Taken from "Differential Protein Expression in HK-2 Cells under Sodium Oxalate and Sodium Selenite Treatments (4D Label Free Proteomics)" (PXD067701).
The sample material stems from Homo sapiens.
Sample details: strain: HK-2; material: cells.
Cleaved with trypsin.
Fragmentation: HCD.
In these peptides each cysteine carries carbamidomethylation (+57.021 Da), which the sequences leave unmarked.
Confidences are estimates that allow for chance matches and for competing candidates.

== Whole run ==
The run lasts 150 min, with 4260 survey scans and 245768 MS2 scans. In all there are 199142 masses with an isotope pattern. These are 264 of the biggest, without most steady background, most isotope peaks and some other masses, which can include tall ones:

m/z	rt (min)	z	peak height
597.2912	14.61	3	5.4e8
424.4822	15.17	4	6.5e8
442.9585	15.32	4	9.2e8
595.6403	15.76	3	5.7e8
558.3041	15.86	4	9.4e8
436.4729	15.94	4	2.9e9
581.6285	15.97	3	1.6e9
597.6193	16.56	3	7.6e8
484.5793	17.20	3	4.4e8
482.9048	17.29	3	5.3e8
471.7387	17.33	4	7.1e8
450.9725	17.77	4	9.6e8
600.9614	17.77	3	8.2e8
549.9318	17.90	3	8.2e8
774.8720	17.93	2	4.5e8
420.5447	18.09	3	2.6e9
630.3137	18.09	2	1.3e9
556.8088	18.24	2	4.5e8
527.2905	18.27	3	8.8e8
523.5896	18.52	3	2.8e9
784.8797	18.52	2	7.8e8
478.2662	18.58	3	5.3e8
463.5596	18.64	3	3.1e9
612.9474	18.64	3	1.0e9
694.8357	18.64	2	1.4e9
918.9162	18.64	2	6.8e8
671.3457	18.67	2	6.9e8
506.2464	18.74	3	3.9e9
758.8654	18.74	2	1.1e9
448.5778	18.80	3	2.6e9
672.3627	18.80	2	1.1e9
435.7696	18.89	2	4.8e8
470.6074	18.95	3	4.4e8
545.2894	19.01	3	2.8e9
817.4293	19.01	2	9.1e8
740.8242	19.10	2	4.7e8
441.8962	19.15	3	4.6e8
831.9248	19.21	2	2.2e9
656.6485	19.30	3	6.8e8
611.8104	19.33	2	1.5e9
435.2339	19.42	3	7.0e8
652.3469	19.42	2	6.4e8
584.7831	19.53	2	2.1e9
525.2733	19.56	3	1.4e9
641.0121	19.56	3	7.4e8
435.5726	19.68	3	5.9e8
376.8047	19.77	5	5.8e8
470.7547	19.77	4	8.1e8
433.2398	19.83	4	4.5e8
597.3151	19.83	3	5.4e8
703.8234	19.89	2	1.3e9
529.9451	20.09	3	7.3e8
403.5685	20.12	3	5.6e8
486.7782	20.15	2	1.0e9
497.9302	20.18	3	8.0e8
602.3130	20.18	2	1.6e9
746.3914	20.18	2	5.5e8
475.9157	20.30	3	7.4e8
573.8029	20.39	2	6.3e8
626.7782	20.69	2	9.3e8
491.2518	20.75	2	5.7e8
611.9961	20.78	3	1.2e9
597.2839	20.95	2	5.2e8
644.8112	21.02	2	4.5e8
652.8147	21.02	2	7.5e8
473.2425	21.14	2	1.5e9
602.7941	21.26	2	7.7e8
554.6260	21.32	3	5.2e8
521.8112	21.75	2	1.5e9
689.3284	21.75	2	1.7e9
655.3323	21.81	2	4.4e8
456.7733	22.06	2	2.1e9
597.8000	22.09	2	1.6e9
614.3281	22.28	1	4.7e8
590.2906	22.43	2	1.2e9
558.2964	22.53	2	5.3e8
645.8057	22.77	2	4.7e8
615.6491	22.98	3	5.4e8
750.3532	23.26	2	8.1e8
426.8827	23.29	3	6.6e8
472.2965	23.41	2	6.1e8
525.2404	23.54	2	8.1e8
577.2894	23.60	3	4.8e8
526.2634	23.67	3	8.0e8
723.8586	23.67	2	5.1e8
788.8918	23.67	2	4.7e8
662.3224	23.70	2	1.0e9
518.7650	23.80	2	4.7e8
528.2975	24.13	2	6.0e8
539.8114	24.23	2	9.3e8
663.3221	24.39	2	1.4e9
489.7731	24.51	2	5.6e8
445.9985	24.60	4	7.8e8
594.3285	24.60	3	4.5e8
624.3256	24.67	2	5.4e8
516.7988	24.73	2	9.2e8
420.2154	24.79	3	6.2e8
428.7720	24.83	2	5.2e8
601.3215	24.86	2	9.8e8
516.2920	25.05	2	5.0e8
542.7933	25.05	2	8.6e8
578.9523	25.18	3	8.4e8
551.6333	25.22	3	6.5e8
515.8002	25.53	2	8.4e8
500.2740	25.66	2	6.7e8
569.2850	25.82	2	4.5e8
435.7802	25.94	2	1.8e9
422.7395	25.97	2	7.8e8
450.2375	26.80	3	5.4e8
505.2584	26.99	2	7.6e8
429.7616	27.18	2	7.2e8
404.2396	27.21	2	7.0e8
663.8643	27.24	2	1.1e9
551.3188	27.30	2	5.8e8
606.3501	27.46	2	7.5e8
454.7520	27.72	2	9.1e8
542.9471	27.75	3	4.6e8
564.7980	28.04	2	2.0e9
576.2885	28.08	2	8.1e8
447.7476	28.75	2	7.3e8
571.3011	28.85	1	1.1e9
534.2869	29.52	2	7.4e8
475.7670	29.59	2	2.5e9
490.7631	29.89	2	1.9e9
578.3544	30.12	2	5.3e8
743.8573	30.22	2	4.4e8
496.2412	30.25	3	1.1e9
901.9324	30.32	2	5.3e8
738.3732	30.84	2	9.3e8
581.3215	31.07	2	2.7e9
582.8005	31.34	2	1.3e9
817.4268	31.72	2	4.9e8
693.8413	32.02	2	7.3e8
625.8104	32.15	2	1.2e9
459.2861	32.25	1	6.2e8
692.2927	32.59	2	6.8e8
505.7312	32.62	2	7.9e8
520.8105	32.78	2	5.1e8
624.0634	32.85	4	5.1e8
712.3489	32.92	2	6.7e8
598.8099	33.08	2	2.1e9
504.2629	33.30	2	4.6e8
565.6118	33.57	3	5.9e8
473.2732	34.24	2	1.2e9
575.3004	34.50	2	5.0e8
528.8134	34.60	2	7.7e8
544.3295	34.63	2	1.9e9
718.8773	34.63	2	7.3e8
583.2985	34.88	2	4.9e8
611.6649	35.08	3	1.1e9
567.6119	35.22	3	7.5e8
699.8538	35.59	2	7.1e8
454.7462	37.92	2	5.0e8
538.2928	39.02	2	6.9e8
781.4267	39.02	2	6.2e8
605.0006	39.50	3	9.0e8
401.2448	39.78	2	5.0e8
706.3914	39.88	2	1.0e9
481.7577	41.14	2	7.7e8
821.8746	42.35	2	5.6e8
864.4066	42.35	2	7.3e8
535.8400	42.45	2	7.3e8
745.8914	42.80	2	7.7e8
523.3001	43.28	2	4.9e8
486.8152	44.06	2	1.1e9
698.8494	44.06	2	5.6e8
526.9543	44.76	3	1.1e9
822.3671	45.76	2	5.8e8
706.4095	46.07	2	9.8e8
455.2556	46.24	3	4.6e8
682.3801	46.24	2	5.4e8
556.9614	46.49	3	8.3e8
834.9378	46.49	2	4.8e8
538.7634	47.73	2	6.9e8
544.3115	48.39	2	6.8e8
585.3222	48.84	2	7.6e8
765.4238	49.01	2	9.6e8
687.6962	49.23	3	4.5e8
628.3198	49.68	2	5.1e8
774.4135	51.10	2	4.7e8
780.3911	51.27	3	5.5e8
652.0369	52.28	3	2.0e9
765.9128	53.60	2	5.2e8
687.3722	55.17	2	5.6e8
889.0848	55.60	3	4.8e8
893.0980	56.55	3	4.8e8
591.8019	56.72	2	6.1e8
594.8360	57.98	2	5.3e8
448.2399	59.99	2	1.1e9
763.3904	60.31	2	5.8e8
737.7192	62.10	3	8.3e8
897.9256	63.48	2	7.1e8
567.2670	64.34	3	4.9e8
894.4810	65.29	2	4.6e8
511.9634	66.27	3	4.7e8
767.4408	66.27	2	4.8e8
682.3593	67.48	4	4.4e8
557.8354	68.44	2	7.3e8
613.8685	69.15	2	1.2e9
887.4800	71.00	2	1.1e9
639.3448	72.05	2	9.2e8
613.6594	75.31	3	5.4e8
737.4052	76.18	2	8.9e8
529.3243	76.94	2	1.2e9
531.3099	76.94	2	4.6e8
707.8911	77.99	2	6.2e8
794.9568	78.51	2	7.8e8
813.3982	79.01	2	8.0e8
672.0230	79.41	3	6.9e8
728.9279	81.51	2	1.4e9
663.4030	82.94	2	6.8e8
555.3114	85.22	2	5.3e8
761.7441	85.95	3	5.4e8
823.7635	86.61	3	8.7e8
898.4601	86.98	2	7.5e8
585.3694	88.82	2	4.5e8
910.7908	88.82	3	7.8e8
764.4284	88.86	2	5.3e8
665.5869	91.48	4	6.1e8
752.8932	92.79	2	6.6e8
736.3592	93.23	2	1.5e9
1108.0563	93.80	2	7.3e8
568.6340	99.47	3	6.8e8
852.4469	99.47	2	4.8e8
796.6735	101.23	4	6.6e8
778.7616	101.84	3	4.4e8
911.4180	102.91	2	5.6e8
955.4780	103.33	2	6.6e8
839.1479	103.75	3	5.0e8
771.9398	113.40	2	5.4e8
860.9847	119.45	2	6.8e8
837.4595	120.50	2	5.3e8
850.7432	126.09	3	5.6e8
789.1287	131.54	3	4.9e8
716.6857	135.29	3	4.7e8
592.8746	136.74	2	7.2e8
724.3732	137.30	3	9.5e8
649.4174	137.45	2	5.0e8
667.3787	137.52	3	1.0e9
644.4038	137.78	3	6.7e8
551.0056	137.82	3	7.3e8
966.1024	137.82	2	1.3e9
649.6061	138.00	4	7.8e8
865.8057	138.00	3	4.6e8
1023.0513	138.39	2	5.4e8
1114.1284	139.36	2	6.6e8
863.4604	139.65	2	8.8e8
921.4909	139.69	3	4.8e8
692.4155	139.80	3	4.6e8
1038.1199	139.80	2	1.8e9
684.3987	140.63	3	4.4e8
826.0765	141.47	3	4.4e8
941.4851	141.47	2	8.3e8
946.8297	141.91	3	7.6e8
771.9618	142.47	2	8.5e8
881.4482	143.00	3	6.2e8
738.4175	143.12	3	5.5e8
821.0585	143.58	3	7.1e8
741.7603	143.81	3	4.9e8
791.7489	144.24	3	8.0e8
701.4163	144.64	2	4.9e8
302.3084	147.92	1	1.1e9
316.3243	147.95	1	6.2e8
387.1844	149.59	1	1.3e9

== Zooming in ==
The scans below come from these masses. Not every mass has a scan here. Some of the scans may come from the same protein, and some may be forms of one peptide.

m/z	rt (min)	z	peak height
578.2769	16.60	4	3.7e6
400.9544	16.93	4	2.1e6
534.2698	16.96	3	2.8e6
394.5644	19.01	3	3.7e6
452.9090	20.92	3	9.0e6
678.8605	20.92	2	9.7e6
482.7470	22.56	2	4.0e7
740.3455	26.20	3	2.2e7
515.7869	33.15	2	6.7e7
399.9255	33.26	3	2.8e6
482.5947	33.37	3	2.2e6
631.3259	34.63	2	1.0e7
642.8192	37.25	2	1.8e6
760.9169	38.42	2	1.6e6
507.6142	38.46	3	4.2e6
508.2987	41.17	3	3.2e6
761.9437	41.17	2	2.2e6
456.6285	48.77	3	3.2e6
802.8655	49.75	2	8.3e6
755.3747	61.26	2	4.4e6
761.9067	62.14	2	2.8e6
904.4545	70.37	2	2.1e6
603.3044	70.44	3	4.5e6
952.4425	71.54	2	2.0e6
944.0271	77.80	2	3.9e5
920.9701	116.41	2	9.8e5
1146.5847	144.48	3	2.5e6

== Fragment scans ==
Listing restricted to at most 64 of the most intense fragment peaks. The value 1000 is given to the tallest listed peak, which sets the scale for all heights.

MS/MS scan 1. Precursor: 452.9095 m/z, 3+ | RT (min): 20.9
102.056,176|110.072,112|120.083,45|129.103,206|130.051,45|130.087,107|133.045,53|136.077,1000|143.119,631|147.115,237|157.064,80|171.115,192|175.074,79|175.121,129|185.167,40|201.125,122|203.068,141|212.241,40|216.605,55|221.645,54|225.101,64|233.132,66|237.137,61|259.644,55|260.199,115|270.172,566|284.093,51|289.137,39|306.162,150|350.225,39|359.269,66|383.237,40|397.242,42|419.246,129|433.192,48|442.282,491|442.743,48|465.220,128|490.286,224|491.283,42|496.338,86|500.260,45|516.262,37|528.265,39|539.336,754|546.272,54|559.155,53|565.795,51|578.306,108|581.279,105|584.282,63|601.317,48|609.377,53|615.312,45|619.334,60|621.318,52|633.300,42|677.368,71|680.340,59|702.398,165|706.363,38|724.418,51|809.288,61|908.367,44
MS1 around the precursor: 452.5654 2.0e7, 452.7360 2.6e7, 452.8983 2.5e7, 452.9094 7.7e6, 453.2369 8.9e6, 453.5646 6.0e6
First choice: SHIGDAVVISCAK - 0.90
Protein: Proliferating cell nuclear antigen (PCNA, P12004)
Peak assignments: y1 +K 147.12; y4 +SCA 465.22; y5 +I 578.31; y6 +V 677.37; b2 +SH 225.10; b6 581.28; b7 +V 680.34; y1-H2O 129.10; y1-NH3 130.09; y2-NH3 201.13; Imm-H 110.07; Imm-C(cam) 133.05

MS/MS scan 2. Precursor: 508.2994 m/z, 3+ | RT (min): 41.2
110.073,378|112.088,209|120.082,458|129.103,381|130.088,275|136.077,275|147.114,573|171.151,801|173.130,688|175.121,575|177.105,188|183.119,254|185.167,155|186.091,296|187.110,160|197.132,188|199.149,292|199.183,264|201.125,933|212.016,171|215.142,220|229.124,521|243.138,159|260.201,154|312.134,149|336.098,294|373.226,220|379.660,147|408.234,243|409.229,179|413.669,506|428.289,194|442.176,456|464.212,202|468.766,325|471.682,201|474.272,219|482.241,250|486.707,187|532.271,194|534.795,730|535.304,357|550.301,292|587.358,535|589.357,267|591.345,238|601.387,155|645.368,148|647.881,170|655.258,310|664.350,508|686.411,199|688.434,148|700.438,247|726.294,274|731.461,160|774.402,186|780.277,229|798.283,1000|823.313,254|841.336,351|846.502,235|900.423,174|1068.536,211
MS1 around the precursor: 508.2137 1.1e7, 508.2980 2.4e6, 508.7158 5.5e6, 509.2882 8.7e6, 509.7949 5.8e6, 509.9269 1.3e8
First choice: EVLIGSSHILTPTR - 0.99
Protein: Syntaxin-binding protein 2 (STXBP2, Q15833)
Peak assignments: y1 +R 175.12; y3 +PT 373.23; y3(2+) 187.11; y4 +T 474.27; y5 +L 587.36; y6 +I 700.44; y10(2+) 534.80; y11(2+) +I 591.35; y12(2+) +L 647.88; b9(2+) 468.77; y4-NH3(2+) 229.12; a2 201.13; int(SSH) 312.13; Imm-H 110.07; Imm-R-NH3 112.09

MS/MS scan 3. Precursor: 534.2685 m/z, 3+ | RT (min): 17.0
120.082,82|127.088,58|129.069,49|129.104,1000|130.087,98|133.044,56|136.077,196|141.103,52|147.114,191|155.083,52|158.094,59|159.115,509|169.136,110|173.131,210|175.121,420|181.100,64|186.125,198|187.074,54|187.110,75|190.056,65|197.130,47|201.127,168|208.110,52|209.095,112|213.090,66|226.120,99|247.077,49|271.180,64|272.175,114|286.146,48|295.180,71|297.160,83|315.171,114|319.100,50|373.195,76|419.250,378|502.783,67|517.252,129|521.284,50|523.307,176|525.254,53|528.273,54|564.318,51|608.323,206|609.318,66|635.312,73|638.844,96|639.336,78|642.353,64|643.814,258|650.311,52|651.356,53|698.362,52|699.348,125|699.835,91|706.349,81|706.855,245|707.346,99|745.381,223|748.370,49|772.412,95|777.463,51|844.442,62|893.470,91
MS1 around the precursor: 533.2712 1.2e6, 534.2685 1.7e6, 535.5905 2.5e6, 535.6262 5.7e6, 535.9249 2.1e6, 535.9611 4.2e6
First choice: GKEPDETVHSFAQR - 0.99
Protein: Protoporphyrinogen oxidase (PPOX, P50336)
Peak assignments: y1 +R 175.12; y4 +FAQ 521.28; y5 +S 608.32; y6 +H 745.38; y6(2+) 373.20; y7 +V 844.44; y11(2+) 643.81; b2 +GK 186.13; b3 +E 315.17; y1-NH3 158.09; y11-NH3(2+) 635.31; y12-NH3(2+) 699.84; b3-H2O 297.16; precursor-H2O(3+) 528.27; Imm-F 120.08

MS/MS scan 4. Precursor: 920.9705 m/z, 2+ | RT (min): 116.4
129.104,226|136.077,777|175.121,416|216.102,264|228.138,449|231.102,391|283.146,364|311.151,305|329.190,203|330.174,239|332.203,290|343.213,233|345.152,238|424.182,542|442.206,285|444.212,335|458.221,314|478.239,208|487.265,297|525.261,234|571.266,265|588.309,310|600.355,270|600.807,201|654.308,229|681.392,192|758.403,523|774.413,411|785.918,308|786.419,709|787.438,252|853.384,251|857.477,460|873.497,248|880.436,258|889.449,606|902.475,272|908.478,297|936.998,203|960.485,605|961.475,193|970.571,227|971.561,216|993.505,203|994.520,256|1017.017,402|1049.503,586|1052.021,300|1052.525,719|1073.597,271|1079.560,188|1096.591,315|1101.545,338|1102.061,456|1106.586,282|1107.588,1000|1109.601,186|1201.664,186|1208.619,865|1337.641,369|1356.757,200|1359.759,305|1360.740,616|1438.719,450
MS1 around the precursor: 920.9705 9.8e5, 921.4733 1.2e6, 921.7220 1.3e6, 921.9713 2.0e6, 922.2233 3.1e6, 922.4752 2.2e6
First choice: ALFATETFAMGINMPAR - 0.90
Protein: Exosome RNA helicase MTR4 (MTREX, P42285)
Peak assignments: y1 +R 175.12; y3 +PA 343.21; y7 758.40; y8 +M 889.45; y9 +A 960.49; y12 +ETF 1337.64; b3 +ALF 332.20; y5-NH3 571.27

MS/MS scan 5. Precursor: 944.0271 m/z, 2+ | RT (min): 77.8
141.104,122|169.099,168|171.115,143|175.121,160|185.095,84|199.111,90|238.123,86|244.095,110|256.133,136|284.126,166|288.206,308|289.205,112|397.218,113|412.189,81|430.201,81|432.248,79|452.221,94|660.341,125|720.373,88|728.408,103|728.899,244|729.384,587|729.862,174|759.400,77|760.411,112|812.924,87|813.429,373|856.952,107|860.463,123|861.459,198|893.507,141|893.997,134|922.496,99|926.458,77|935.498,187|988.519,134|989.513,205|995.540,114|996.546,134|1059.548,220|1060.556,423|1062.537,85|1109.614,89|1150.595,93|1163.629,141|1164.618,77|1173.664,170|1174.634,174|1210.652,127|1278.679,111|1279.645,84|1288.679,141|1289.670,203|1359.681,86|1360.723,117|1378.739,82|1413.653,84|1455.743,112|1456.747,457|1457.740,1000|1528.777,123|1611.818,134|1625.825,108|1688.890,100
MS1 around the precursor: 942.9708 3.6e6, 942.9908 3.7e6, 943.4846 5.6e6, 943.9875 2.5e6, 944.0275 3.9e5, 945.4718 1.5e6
First choice: TPPTLVQTQVEGGATLFK - 0.25; ELPREQPLPPGPIGTER with an M+1 precursor - 0.05
More than one peptide fits the precursor and some of the fragments.
Protein: Asparagine--tRNA ligase, cytoplasmic (NARS1, O43776), if the peptide is right
Peak assignments under the best match: y11 1150.60; y12 +Q 1278.68; y16 1688.89; y17(2+) +P 893.51; b2 +TP 199.11; b4 +PT 397.22; y13-NH3 1360.72; a2 171.12; precursor-NH3(2+) 935.50

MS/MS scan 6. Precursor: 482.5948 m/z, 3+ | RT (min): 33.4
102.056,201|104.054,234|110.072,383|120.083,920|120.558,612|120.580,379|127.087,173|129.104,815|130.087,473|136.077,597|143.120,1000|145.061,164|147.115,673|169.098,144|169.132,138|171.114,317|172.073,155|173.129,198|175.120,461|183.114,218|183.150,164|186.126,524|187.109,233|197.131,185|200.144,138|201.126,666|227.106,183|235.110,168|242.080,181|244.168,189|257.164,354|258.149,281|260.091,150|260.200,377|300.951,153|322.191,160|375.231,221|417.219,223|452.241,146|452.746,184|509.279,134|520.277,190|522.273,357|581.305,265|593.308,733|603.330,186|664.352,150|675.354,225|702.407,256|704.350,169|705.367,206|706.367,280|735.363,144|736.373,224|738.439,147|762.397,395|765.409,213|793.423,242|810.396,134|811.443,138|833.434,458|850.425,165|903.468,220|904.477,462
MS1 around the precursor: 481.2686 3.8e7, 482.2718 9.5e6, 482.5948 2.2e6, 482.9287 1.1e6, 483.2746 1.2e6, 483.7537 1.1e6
First choice: GGGISGLAASYHLSR - 0.99
Protein: Protoporphyrinogen oxidase (PPOX, P50336)
Peak assignments: y1 +R 175.12; y3 +LS 375.23; y5 +YH 675.35; y6 +S 762.40; y7 +A 833.43; y7(2+) 417.22; y8 +A 904.48; y9(2+) +L 509.28; y11(2+) +SG 581.31; b3 +GGG 172.07; Imm-H 110.07; Imm-Y 136.08

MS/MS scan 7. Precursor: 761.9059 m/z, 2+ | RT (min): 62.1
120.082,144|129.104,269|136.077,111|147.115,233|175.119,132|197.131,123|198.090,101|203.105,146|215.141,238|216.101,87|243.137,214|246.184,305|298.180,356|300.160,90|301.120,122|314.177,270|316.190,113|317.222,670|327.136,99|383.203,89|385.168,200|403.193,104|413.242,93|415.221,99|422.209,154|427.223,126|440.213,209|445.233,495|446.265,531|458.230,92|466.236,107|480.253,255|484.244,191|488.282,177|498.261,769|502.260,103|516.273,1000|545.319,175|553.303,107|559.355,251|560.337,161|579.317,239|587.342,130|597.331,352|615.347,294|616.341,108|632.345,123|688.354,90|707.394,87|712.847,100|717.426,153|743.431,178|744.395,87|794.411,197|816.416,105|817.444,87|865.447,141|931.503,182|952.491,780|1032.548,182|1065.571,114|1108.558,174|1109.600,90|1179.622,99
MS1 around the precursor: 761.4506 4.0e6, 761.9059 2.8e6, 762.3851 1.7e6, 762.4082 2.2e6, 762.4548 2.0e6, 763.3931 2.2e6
First choice: EINTISASFGGLASR - 0.99
Protein: Glutathione synthetase (GSS, P48637)
Peak assignments: y1 +R 175.12; y4 +LAS 446.27; y7 +FGG 707.39; y8 +S 794.41; y9 +A 865.45; y10 +S 952.49; y11 +I 1065.57; b2 +EI 243.14; b4 +NT 458.23; b8 816.42; b4-H2O 440.21; b5-H2O 553.30; a2 215.14; Imm-F 120.08

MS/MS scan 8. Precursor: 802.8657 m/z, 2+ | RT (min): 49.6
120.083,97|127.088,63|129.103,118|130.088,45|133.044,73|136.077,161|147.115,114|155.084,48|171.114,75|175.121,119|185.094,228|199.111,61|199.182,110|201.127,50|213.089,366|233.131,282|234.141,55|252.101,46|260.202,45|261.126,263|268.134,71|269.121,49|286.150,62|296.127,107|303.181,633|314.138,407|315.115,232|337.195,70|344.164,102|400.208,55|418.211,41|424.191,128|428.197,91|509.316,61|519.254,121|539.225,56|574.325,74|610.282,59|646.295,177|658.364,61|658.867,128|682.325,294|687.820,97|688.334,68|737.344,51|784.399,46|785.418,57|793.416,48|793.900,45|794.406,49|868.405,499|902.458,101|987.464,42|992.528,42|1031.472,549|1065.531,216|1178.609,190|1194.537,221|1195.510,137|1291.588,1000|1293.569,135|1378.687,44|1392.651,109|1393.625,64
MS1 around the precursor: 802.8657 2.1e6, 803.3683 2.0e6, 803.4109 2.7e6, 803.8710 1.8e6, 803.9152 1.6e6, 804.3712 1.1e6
First choice: DPTPYYWYTDQR - 0.99
Protein: Asparagine--tRNA ligase, cytoplasmic (NARS1, O43776)
Peak assignments: y1 +R 175.12; y2 +Q 303.18; y3 +D 418.21; y4 +T 519.25; y5 +Y 682.33; y6 +W 868.41; y7 +Y 1031.47; y8 +Y 1194.54; y9 +P 1291.59; y9(2+) 646.30; b2 +DP 213.09; b3 +T 314.14; y10-H2O(2+) 687.82; b3-H2O 296.13; a2 185.09; int(PT-CO) 171.11; int(PT) 199.11; int(PY-CO) 233.13; int(PY) 261.13; int(PYY) 424.19; Imm-Y 136.08

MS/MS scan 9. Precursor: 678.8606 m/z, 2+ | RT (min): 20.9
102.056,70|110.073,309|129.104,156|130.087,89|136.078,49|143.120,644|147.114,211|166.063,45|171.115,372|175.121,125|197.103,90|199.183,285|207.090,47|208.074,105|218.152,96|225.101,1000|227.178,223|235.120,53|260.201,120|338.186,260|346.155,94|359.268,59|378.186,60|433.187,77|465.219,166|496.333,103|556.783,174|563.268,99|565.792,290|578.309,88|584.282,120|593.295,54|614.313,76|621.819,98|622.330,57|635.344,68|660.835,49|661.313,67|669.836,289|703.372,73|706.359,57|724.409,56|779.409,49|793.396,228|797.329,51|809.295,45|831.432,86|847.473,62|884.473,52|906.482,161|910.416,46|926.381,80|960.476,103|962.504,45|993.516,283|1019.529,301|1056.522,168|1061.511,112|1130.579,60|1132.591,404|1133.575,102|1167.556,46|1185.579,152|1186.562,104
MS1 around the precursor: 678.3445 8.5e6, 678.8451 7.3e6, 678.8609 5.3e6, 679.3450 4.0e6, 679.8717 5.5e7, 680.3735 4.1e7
Same neutral mass as scan 1, at another charge and at about the same time. The peaks in common include scan 1's b2, y1, y4 and y5.
First choice: SHIGDAVVISCAK - 0.99
Protein: Proliferating cell nuclear antigen (PCNA, P12004)
Peak assignments: y1 +K 147.11; y2 +A 218.15; y3 +C 378.19; y4 +S 465.22; y5 +I 578.31; y8 +AVV 847.47; y9 +D 962.50; y10 +G 1019.53; y11 +I 1132.59; y12(2+) +H 635.34; b2 +SH 225.10; b3 +I 338.19; b8 779.41; y1-H2O 129.10; y1-NH3 130.09; b2-H2O 207.09; b6-H2O 563.27; a2 197.10; precursor-H2O(2+) 669.84; Imm-H 110.07

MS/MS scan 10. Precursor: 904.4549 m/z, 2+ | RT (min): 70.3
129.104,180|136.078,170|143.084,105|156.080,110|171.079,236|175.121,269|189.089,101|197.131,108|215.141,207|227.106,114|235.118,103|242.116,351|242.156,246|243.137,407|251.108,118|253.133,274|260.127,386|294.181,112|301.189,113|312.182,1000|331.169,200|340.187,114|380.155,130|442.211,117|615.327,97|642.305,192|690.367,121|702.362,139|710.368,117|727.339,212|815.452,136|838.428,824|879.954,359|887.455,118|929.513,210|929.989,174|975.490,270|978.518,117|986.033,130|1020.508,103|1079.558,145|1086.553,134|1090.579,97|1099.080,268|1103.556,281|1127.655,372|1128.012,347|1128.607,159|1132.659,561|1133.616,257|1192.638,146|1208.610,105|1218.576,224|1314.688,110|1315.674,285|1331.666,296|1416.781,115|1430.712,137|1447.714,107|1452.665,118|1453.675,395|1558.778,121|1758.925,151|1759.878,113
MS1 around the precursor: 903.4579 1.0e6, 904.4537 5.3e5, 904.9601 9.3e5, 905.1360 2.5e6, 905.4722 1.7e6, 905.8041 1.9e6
First choice: LEIDEETYLSSFKPH - 0.90
Protein: Exosome RNA helicase MTR4 (MTREX, P42285)
Peak assignments: y1 +H 156.08; y2 +P 253.13; y5 +SFK 615.33; y6 +S 702.36; y7 +L 815.45; y8 +Y 978.52; y9 +T 1079.56; y10 +E 1208.61; y12 +DE 1452.67; b2 +LE 243.14; a2 215.14; Imm-Y 136.08

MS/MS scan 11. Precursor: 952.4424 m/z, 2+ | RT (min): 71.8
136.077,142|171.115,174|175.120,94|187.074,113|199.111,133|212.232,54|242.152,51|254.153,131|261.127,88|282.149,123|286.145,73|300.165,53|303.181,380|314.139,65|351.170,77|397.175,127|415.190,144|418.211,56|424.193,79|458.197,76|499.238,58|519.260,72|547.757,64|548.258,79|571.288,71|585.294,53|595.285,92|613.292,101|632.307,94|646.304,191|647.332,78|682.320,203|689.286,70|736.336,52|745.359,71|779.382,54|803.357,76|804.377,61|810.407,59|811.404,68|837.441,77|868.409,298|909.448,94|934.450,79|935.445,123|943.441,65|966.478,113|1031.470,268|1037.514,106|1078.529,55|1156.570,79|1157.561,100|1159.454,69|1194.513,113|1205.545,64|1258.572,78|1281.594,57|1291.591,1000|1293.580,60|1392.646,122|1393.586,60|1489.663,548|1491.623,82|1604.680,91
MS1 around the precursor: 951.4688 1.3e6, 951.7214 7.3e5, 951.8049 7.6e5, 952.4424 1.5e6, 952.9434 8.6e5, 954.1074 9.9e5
Against scan 8, this peptide measures about 299.15 Da heavier. Shared peaks include scan 8's y3, y4, y5, y6, y7, y8, y9 and y9(2+). Moved by the same mass: scan 8's b3 to 613.29 (b6 here).
First choice: EGIDPTPYYWYTDQR - 0.99
Protein: Asparagine--tRNA ligase, cytoplasmic (NARS1, O43776)
Peak assignments: y1 +R 175.12; y2 +Q 303.18; y3 +D 418.21; y4 +T 519.26; y5 +Y 682.32; y6 +W 868.41; y7 +Y 1031.47; y8 +Y 1194.51; y9 +P 1291.59; y9(2+) 646.30; y10 +T 1392.65; y11 +P 1489.66; y11(2+) 745.36; b2 +EG 187.07; b3 +I 300.17; b4 +D 415.19; b6 +PT 613.29; y11-H2O(2+) 736.34; b3-H2O 282.15; b4-H2O 397.18; b6-H2O 595.29; a6 585.29; precursor-H2O(2+) 943.44; int(GI) 171.12; int(PT) 199.11; int(PY) 261.13; int(GID) 286.15; int(DPT) 314.14; int(PYY) 424.19; Imm-Y 136.08

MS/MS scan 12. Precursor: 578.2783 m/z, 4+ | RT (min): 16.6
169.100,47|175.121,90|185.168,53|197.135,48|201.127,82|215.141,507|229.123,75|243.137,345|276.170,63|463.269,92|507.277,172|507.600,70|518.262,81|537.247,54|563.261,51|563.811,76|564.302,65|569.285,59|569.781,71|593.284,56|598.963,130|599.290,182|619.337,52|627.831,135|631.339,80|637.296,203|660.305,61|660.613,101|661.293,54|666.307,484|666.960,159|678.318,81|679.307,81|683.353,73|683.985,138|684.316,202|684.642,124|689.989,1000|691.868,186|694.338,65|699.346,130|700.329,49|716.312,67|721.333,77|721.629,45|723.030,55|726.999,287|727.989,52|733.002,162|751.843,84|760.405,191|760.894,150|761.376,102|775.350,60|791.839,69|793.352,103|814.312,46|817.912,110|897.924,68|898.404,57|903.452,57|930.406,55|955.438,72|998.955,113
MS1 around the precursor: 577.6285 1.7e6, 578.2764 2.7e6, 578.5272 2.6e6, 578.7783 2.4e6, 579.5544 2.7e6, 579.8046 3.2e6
First choice: LEASDCDHQQNSPTLERPGR - 0.99
Protein: Nicotinamide/nicotinic acid mononucleotide adenylyltransferase 1 (NMNAT1, Q9HAN9)
Peak assignments: y1 +R 175.12; y8(2+) 463.27; y10(2+) +NS 563.81; y11(2+) +Q 627.83; y12(2+) +Q 691.87; y13(2+) +H 760.41; y14(2+) +D 817.91; y15(2+) +C 897.92; y15(3+) 598.96; y16(2+) +D 955.44; y16(3+) 637.30; y17(2+) +S 998.96; y17(3+) 666.31; y18(3+) +A 689.99; y19(3+) +E 733.00; b2 +LE 243.14; b17(3+) 661.29; y12-NH3(2+) 683.35; a2 215.14

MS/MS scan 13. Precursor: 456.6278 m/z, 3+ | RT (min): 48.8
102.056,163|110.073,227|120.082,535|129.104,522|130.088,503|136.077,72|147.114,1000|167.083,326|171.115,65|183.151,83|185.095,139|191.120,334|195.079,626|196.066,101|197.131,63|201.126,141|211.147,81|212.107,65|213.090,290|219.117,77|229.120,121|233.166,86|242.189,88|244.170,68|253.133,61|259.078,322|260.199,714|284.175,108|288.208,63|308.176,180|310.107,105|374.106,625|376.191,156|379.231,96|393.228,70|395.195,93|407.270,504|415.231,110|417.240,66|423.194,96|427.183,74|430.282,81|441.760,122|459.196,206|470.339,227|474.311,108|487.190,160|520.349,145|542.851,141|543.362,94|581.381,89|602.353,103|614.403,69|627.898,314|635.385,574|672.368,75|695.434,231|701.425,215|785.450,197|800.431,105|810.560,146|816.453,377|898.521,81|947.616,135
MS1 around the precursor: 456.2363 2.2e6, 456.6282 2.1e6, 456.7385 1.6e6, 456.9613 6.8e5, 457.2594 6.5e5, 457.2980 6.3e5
First choice: IGIHHGGLLPILK - 0.99
Protein: Exosome RNA helicase MTR4 (MTREX, P42285)
Peak assignments: y1 +K 147.11; y2 +L 260.20; y4 +PI 470.34; y8 810.56; y9 +H 947.62; y9(2+) 474.31; y12(2+) +GIH 627.90; b2 +IG 171.12; b6(2+) 308.18; b7 +G 672.37; b8 +L 785.45; b8(2+) 393.23; y1-H2O 129.10; y1-NH3 130.09; y2-H2O 242.19; Imm-H 110.07

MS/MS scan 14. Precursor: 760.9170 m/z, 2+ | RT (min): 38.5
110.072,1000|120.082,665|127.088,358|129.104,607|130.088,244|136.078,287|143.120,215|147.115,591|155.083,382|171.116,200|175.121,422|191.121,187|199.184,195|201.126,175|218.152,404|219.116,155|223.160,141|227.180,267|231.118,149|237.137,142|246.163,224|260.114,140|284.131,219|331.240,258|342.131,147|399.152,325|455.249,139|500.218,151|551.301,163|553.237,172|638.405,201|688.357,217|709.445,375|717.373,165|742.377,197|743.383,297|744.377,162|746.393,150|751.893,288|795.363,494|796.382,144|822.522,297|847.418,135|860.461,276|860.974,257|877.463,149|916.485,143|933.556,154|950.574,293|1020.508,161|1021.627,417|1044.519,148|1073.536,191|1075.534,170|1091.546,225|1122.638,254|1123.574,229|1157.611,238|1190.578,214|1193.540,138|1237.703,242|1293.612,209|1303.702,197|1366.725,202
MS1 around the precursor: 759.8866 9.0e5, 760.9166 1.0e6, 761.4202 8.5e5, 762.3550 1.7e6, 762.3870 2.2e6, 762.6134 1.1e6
First choice: GPEDTAQLAHAVLAK - 0.99
Protein: Syntaxin-binding protein 2 (STXBP2, Q15833)
Peak assignments: y1 +K 147.12; y2 +A 218.15; y3 +L 331.24; y6 +HAV 638.41; y7 +A 709.45; y8 +L 822.52; y9 +Q 950.57; y10 +A 1021.63; y12 +DT 1237.70; y13 +E 1366.73; b2 +GP 155.08; b3 +E 284.13; b4 +D 399.15; b12 1190.58; b13 +L 1303.70; y1-H2O 129.10; y1-NH3 130.09; y2-NH3 201.13; y9-NH3 933.56; b6-H2O 553.24; b8-NH3 795.36; a2 127.09; int(AV-CO) 143.12; int(AV) 171.12; int(PED) 342.13; Imm-H 110.07

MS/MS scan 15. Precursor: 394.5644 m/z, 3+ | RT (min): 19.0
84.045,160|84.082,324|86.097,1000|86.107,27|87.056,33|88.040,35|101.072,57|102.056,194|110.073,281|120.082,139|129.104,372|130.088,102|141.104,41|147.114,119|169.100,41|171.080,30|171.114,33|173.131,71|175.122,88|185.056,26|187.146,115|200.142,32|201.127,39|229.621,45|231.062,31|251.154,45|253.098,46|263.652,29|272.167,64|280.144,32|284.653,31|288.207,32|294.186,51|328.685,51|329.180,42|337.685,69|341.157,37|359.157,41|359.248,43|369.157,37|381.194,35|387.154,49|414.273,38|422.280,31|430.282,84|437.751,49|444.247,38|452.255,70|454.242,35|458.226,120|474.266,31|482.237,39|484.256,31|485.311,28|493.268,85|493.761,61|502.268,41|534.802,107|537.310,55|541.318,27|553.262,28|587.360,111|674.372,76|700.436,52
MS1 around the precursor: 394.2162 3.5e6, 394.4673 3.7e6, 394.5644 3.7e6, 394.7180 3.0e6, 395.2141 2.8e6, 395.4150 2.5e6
First choice: IGSSHILTPTR - 0.45
Protein: Syntaxin-binding protein 2 (STXBP2, Q15833), if the peptide is right
Peak assignments: y1 +R 175.12; y4 +TPT 474.27; y5 +L 587.36; y5(2+) 294.19; y6 +I 700.44; y10(2+) 534.80; b2 +IG 171.11; b5 +SSH 482.24; a5 454.24; Imm-L/I 86.10; Imm-H 110.07

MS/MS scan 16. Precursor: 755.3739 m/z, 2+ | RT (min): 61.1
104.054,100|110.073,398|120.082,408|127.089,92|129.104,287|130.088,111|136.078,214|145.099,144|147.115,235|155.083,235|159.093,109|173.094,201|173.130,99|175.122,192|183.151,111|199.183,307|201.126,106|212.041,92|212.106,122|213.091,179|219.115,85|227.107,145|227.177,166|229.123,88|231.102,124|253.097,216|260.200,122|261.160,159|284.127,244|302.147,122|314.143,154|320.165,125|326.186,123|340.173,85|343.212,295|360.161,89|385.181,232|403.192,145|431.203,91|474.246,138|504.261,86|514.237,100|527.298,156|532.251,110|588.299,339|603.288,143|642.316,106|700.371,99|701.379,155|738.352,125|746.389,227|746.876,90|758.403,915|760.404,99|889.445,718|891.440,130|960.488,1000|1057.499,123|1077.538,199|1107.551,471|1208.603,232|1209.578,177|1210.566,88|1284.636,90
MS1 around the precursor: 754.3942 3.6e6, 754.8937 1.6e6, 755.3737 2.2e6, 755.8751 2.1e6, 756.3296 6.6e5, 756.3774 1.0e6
Compared with scan 4, the neutral mass is about 331.19 Da lighter. Recurring here: that scan's y1, y3, y7, y8 and y9.
First choice: ATETFAMGINMPAR - 0.99
Protein: Exosome RNA helicase MTR4 (MTREX, P42285)
Peak assignments: y1 +R 175.12; y3 +PA 343.21; y5 +NM 588.30; y6 +I 701.38; y7 +G 758.40; y8 +M 889.45; y9 +A 960.49; y10 +F 1107.55; y11 +T 1208.60; b2 +AT 173.09; b4 +ET 403.19; y3-NH3 326.19; b2-H2O 155.08; b3-H2O 284.13; b4-H2O 385.18; b5-H2O 532.25; b6-H2O 603.29; a2 145.10; int(TE-H2O) 213.09; int(FA) 219.12; int(TE) 231.10; int(TFA) 320.17; Imm-M 104.05; Imm-F 120.08

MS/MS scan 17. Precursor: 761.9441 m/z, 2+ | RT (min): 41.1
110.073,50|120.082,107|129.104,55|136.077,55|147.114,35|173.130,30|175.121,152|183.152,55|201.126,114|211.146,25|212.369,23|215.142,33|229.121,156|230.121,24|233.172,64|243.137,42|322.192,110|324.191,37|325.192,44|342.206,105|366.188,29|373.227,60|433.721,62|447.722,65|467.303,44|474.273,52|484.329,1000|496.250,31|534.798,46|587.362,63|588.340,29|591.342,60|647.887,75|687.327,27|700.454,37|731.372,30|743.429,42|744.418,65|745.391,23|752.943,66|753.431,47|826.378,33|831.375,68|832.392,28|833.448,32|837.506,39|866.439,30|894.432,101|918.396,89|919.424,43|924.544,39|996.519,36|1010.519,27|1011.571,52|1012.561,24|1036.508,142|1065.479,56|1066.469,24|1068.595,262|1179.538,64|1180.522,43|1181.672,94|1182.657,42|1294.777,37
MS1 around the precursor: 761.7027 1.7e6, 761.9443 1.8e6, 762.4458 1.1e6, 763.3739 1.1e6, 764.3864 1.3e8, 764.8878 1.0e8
The same neutral mass as scan 2, in a different charge state and at about the same time. Recurring here: that scan's y1, y3, y4, y5, y10(2+), y11(2+) and y12(2+).
First choice: EVLIGSSHILTPTR - 0.99
Protein: Syntaxin-binding protein 2 (STXBP2, Q15833)
Peak assignments: y1 +R 175.12; y3 +PT 373.23; y4 +T 474.27; y5 +L 587.36; y7 +HI 837.51; y8 +S 924.54; y9 +S 1011.57; y10 +G 1068.60; y10(2+) 534.80; y11 +I 1181.67; y11(2+) 591.34; y12 +L 1294.78; y12(2+) 647.89; b2 +EV 229.12; b3 +L 342.21; b3-H2O 324.19; a2 201.13; precursor-H2O(2+) 752.94; precursor-NH3(2+) 753.43; Imm-H 110.07

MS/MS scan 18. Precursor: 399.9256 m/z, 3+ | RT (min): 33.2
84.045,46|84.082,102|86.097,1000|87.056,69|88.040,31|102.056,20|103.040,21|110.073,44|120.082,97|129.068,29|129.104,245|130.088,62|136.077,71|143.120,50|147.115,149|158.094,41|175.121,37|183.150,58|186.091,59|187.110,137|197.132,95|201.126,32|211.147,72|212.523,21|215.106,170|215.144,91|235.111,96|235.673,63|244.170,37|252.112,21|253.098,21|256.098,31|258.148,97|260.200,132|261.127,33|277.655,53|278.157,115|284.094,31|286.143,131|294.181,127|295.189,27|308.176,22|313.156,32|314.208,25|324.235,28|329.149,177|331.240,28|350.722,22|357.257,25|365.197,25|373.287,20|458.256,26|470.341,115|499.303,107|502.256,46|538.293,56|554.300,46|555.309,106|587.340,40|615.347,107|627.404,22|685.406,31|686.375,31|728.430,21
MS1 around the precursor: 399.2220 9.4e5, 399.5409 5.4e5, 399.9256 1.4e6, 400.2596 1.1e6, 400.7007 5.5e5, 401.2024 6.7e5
Compared with scan 13, this peptide measures about 170.11 Da lighter. Recurring here: scan 13's y1, y2 and y4. Shifted by that mass, divided by the ion's charge: that scan's b7 to 502.26 (b5 here), b8 to 615.35 (b6 here), b8(2+) to 308.18 (b6(2+) here).
First choice: IHHGGLLPILK - 0.99
Protein: Exosome RNA helicase MTR4 (MTREX, P42285)
Peak assignments: y1 +K 147.12; y2 +L 260.20; y3 +I 373.29; y4 +P 470.34; y4(2+) 235.67; b5 502.26; b6 +L 615.35; b6(2+) 308.18; b7 +L 728.43; y1-H2O 129.10; y1-NH3 130.09; int(HGG) 252.11; int(LLP) 324.24; int(HGGL) 365.20; Imm-K-NH3 84.08; Imm-L/I 86.10; Imm-H 110.07

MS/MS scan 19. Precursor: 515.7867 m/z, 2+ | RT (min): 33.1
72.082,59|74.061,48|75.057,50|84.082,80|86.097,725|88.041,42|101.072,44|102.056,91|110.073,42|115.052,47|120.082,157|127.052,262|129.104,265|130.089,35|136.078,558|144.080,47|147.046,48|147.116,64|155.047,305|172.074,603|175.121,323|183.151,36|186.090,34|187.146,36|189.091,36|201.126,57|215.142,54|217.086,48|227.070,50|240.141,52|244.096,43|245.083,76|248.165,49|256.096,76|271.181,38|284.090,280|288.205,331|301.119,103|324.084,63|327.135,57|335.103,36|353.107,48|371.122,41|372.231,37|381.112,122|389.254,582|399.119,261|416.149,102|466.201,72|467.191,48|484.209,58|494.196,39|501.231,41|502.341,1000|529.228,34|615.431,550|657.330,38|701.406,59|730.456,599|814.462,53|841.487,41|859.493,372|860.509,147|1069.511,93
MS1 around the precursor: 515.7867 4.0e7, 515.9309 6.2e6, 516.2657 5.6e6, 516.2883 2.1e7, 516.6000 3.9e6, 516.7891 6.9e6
First choice: GNEDIITLR - 0.99
Protein: Proliferating cell nuclear antigen (PCNA, P12004)
Peak assignments: y1 +R 175.12; y2 +L 288.21; y3 +T 389.25; y4 +I 502.34; y5 +I 615.43; y6 +D 730.46; y7 +E 859.49; b2 +GN 172.07; b3 +E 301.12; b4 +D 416.15; b5 +I 529.23; y2-NH3 271.18; y3-NH3 372.23; y7-H2O 841.49; b2-NH3 155.05; b3-NH3 284.09; b4-NH3 399.12; a2 144.08; int(IT-CO) 187.15; int(IT) 215.14; int(NE) 244.10; Imm-T 74.06; Imm-L/I 86.10; Imm-D 88.04; Imm-E 102.06

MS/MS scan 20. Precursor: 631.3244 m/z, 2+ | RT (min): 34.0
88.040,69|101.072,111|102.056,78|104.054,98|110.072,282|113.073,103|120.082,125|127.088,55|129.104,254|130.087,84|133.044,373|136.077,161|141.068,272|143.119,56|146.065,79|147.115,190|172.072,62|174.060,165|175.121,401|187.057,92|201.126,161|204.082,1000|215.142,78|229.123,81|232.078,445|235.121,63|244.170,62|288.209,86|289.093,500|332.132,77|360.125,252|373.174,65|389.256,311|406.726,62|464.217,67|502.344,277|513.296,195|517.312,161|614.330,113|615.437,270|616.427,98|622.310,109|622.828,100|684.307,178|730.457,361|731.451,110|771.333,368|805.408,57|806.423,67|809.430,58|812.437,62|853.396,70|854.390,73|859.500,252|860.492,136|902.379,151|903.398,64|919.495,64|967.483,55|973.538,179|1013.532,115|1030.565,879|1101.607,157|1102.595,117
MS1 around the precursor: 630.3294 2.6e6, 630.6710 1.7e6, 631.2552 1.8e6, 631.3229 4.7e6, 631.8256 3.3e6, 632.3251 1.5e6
Relative to scan 19, this peptide measures about 231.08 Da heavier. Shared peaks include scan 19's y1, y2, y3, y4, y6 and y7.
First choice: CAGNEDIITLR - 0.99
Protein: Proliferating cell nuclear antigen (PCNA, P12004)
Peak assignments: y1 +R 175.12; y2 +L 288.21; y3 +T 389.26; y4 +I 502.34; y6 +DI 730.46; y7 +E 859.50; y8 +N 973.54; y9 +G 1030.57; y10 +A 1101.61; b2 +CA 232.08; y9-NH3 1013.53; a1 133.04; a2 204.08; precursor-H2O(2+) 622.31; int(GN) 172.07; int(DI-CO) 201.13; int(IT) 215.14; int(DI) 229.12; Imm-D 88.04; Imm-E 102.06

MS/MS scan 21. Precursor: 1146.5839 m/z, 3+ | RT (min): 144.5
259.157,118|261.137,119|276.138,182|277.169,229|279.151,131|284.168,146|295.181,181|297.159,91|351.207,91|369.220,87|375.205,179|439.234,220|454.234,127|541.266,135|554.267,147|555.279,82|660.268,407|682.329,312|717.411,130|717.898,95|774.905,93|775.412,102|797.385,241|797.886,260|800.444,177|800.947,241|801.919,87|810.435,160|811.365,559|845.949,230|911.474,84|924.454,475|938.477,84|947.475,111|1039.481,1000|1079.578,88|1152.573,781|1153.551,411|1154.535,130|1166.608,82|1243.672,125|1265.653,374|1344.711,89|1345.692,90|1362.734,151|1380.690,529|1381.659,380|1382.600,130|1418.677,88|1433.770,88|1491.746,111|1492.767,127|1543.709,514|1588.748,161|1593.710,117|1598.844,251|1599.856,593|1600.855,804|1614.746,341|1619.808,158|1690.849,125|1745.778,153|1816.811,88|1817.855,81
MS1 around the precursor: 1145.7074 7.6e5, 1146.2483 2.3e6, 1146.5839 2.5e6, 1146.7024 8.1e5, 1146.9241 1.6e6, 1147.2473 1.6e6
First choice: AADPVSPLLHELTFQAMAYDLLDIEQDTYR with an M+2 precursor - 0.99
Protein: Syntaxin-binding protein 2 (STXBP2, Q15833)
Peak assignments: y3 +TYR 439.23; y4 +D 554.27; y6 +EQ 811.37; y7 +I 924.45; y8 +D 1039.48; y9 +L 1152.57; y10 +L 1265.65; y11 +D 1380.69; y12 +Y 1543.71; y13 +A 1614.75; y14 +M 1745.78; y15 +A 1816.81; y19(2+) 1153.55; y25(2+) 1491.75; b5 454.23; b6 +S 541.27; b12 1243.67; b13 +T 1344.71; b15(2+) +FQ 810.44; b16 +A 1690.85; b16(2+) 845.95; b17(2+) +M 911.47; y11-NH3(2+) 682.33; b15-NH3(2+) 801.92; b18-NH3(2+) 938.48; int(FQ) 276.14

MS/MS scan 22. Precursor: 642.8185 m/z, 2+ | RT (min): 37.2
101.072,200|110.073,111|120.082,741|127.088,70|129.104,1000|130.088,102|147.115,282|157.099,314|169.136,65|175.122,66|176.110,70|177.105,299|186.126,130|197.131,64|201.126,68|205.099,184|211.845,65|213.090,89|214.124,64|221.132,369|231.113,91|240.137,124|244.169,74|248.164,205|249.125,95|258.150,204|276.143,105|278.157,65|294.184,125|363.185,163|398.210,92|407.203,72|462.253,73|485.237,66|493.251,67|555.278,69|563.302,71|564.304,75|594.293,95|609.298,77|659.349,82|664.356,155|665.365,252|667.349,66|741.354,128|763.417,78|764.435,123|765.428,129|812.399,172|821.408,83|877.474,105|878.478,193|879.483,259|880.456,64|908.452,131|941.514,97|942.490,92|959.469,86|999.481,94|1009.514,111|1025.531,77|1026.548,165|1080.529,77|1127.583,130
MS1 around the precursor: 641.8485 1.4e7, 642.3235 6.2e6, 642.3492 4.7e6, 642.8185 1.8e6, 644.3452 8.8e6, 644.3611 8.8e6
First choice: GFATSSDVIEMK - 0.90
Protein: Exosome RNA helicase MTR4 (MTREX, P42285)
Peak assignments: y1 +K 147.12; y2 +M 278.16; y3 +E 407.20; y7 821.41; y8 +S 908.45; y9 +T 1009.51; y10 +A 1080.53; b2 +GF 205.10; b3 +A 276.14; y1-H2O 129.10; y1-NH3 130.09; a2 177.11; Imm-F 120.08

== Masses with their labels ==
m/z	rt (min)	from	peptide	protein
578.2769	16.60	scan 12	LEASDCDHQQNSPTLERPGR	NMNAT1
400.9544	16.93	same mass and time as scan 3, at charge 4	GKEPDETVHSFAQR	PPOX
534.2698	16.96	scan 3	GKEPDETVHSFAQR	PPOX
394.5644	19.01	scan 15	IGSSHILTPTR (only a guess)	STXBP2, if the peptide is right
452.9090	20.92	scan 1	SHIGDAVVISCAK	PCNA
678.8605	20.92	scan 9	SHIGDAVVISCAK	PCNA
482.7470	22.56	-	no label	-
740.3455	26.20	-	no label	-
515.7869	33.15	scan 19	GNEDIITLR	PCNA
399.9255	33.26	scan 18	IHHGGLLPILK	MTREX
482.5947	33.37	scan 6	GGGISGLAASYHLSR	PPOX
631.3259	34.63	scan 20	CAGNEDIITLR	PCNA
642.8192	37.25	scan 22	GFATSSDVIEMK	MTREX
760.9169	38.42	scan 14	GPEDTAQLAHAVLAK	STXBP2
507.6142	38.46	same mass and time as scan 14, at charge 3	GPEDTAQLAHAVLAK	STXBP2
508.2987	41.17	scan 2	EVLIGSSHILTPTR	STXBP2
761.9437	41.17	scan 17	EVLIGSSHILTPTR	STXBP2
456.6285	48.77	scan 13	IGIHHGGLLPILK	MTREX
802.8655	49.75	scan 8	DPTPYYWYTDQR	NARS1
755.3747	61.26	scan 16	ATETFAMGINMPAR	MTREX
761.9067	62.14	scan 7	EINTISASFGGLASR	GSS
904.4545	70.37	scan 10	LEIDEETYLSSFKPH	MTREX
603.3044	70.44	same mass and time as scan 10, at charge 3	LEIDEETYLSSFKPH	MTREX
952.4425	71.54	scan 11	EGIDPTPYYWYTDQR	NARS1
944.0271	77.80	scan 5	TPPTLVQTQVEGGATLFK (only a guess)	NARS1, if the peptide is right
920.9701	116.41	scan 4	ALFATETFAMGINMPAR	MTREX
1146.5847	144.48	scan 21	AADPVSPLLHELTFQAMAYDLLDIEQDTYR with an M+2 precursor	STXBP2

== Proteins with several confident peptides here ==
- Scans 1, 9, 19 and 20: 3 peptides of Proliferating cell nuclear antigen (PCNA, P12004). These scans cover residues 81-91 and 152-164 of its 261 residues.
- Scans 2, 14, 17 and 21: 3 peptides of Syntaxin-binding protein 2 (STXBP2, Q15833). These scans cover residues 194-208, 236-265 and 562-575 of its 593 residues. Scan 15 may belong here too.
- Scans 3 and 6: 2 peptides of Protoporphyrinogen oxidase (PPOX, P50336). These scans cover residues 9-23 and 139-152 of its 477 residues.
- Scans 4, 10, 13, 16, 18 and 22: 6 peptides of Exosome RNA helicase MTR4 (MTREX, P42285). These scans cover residues 452-464, 478-494, 862-873 and 951-965 of its 1042 residues.
- Scans 8 and 11: 2 peptides of Asparagine--tRNA ligase, cytoplasmic (NARS1, O43776). These scans cover residues 492-506 of its 548 residues. Scan 5 may belong here too.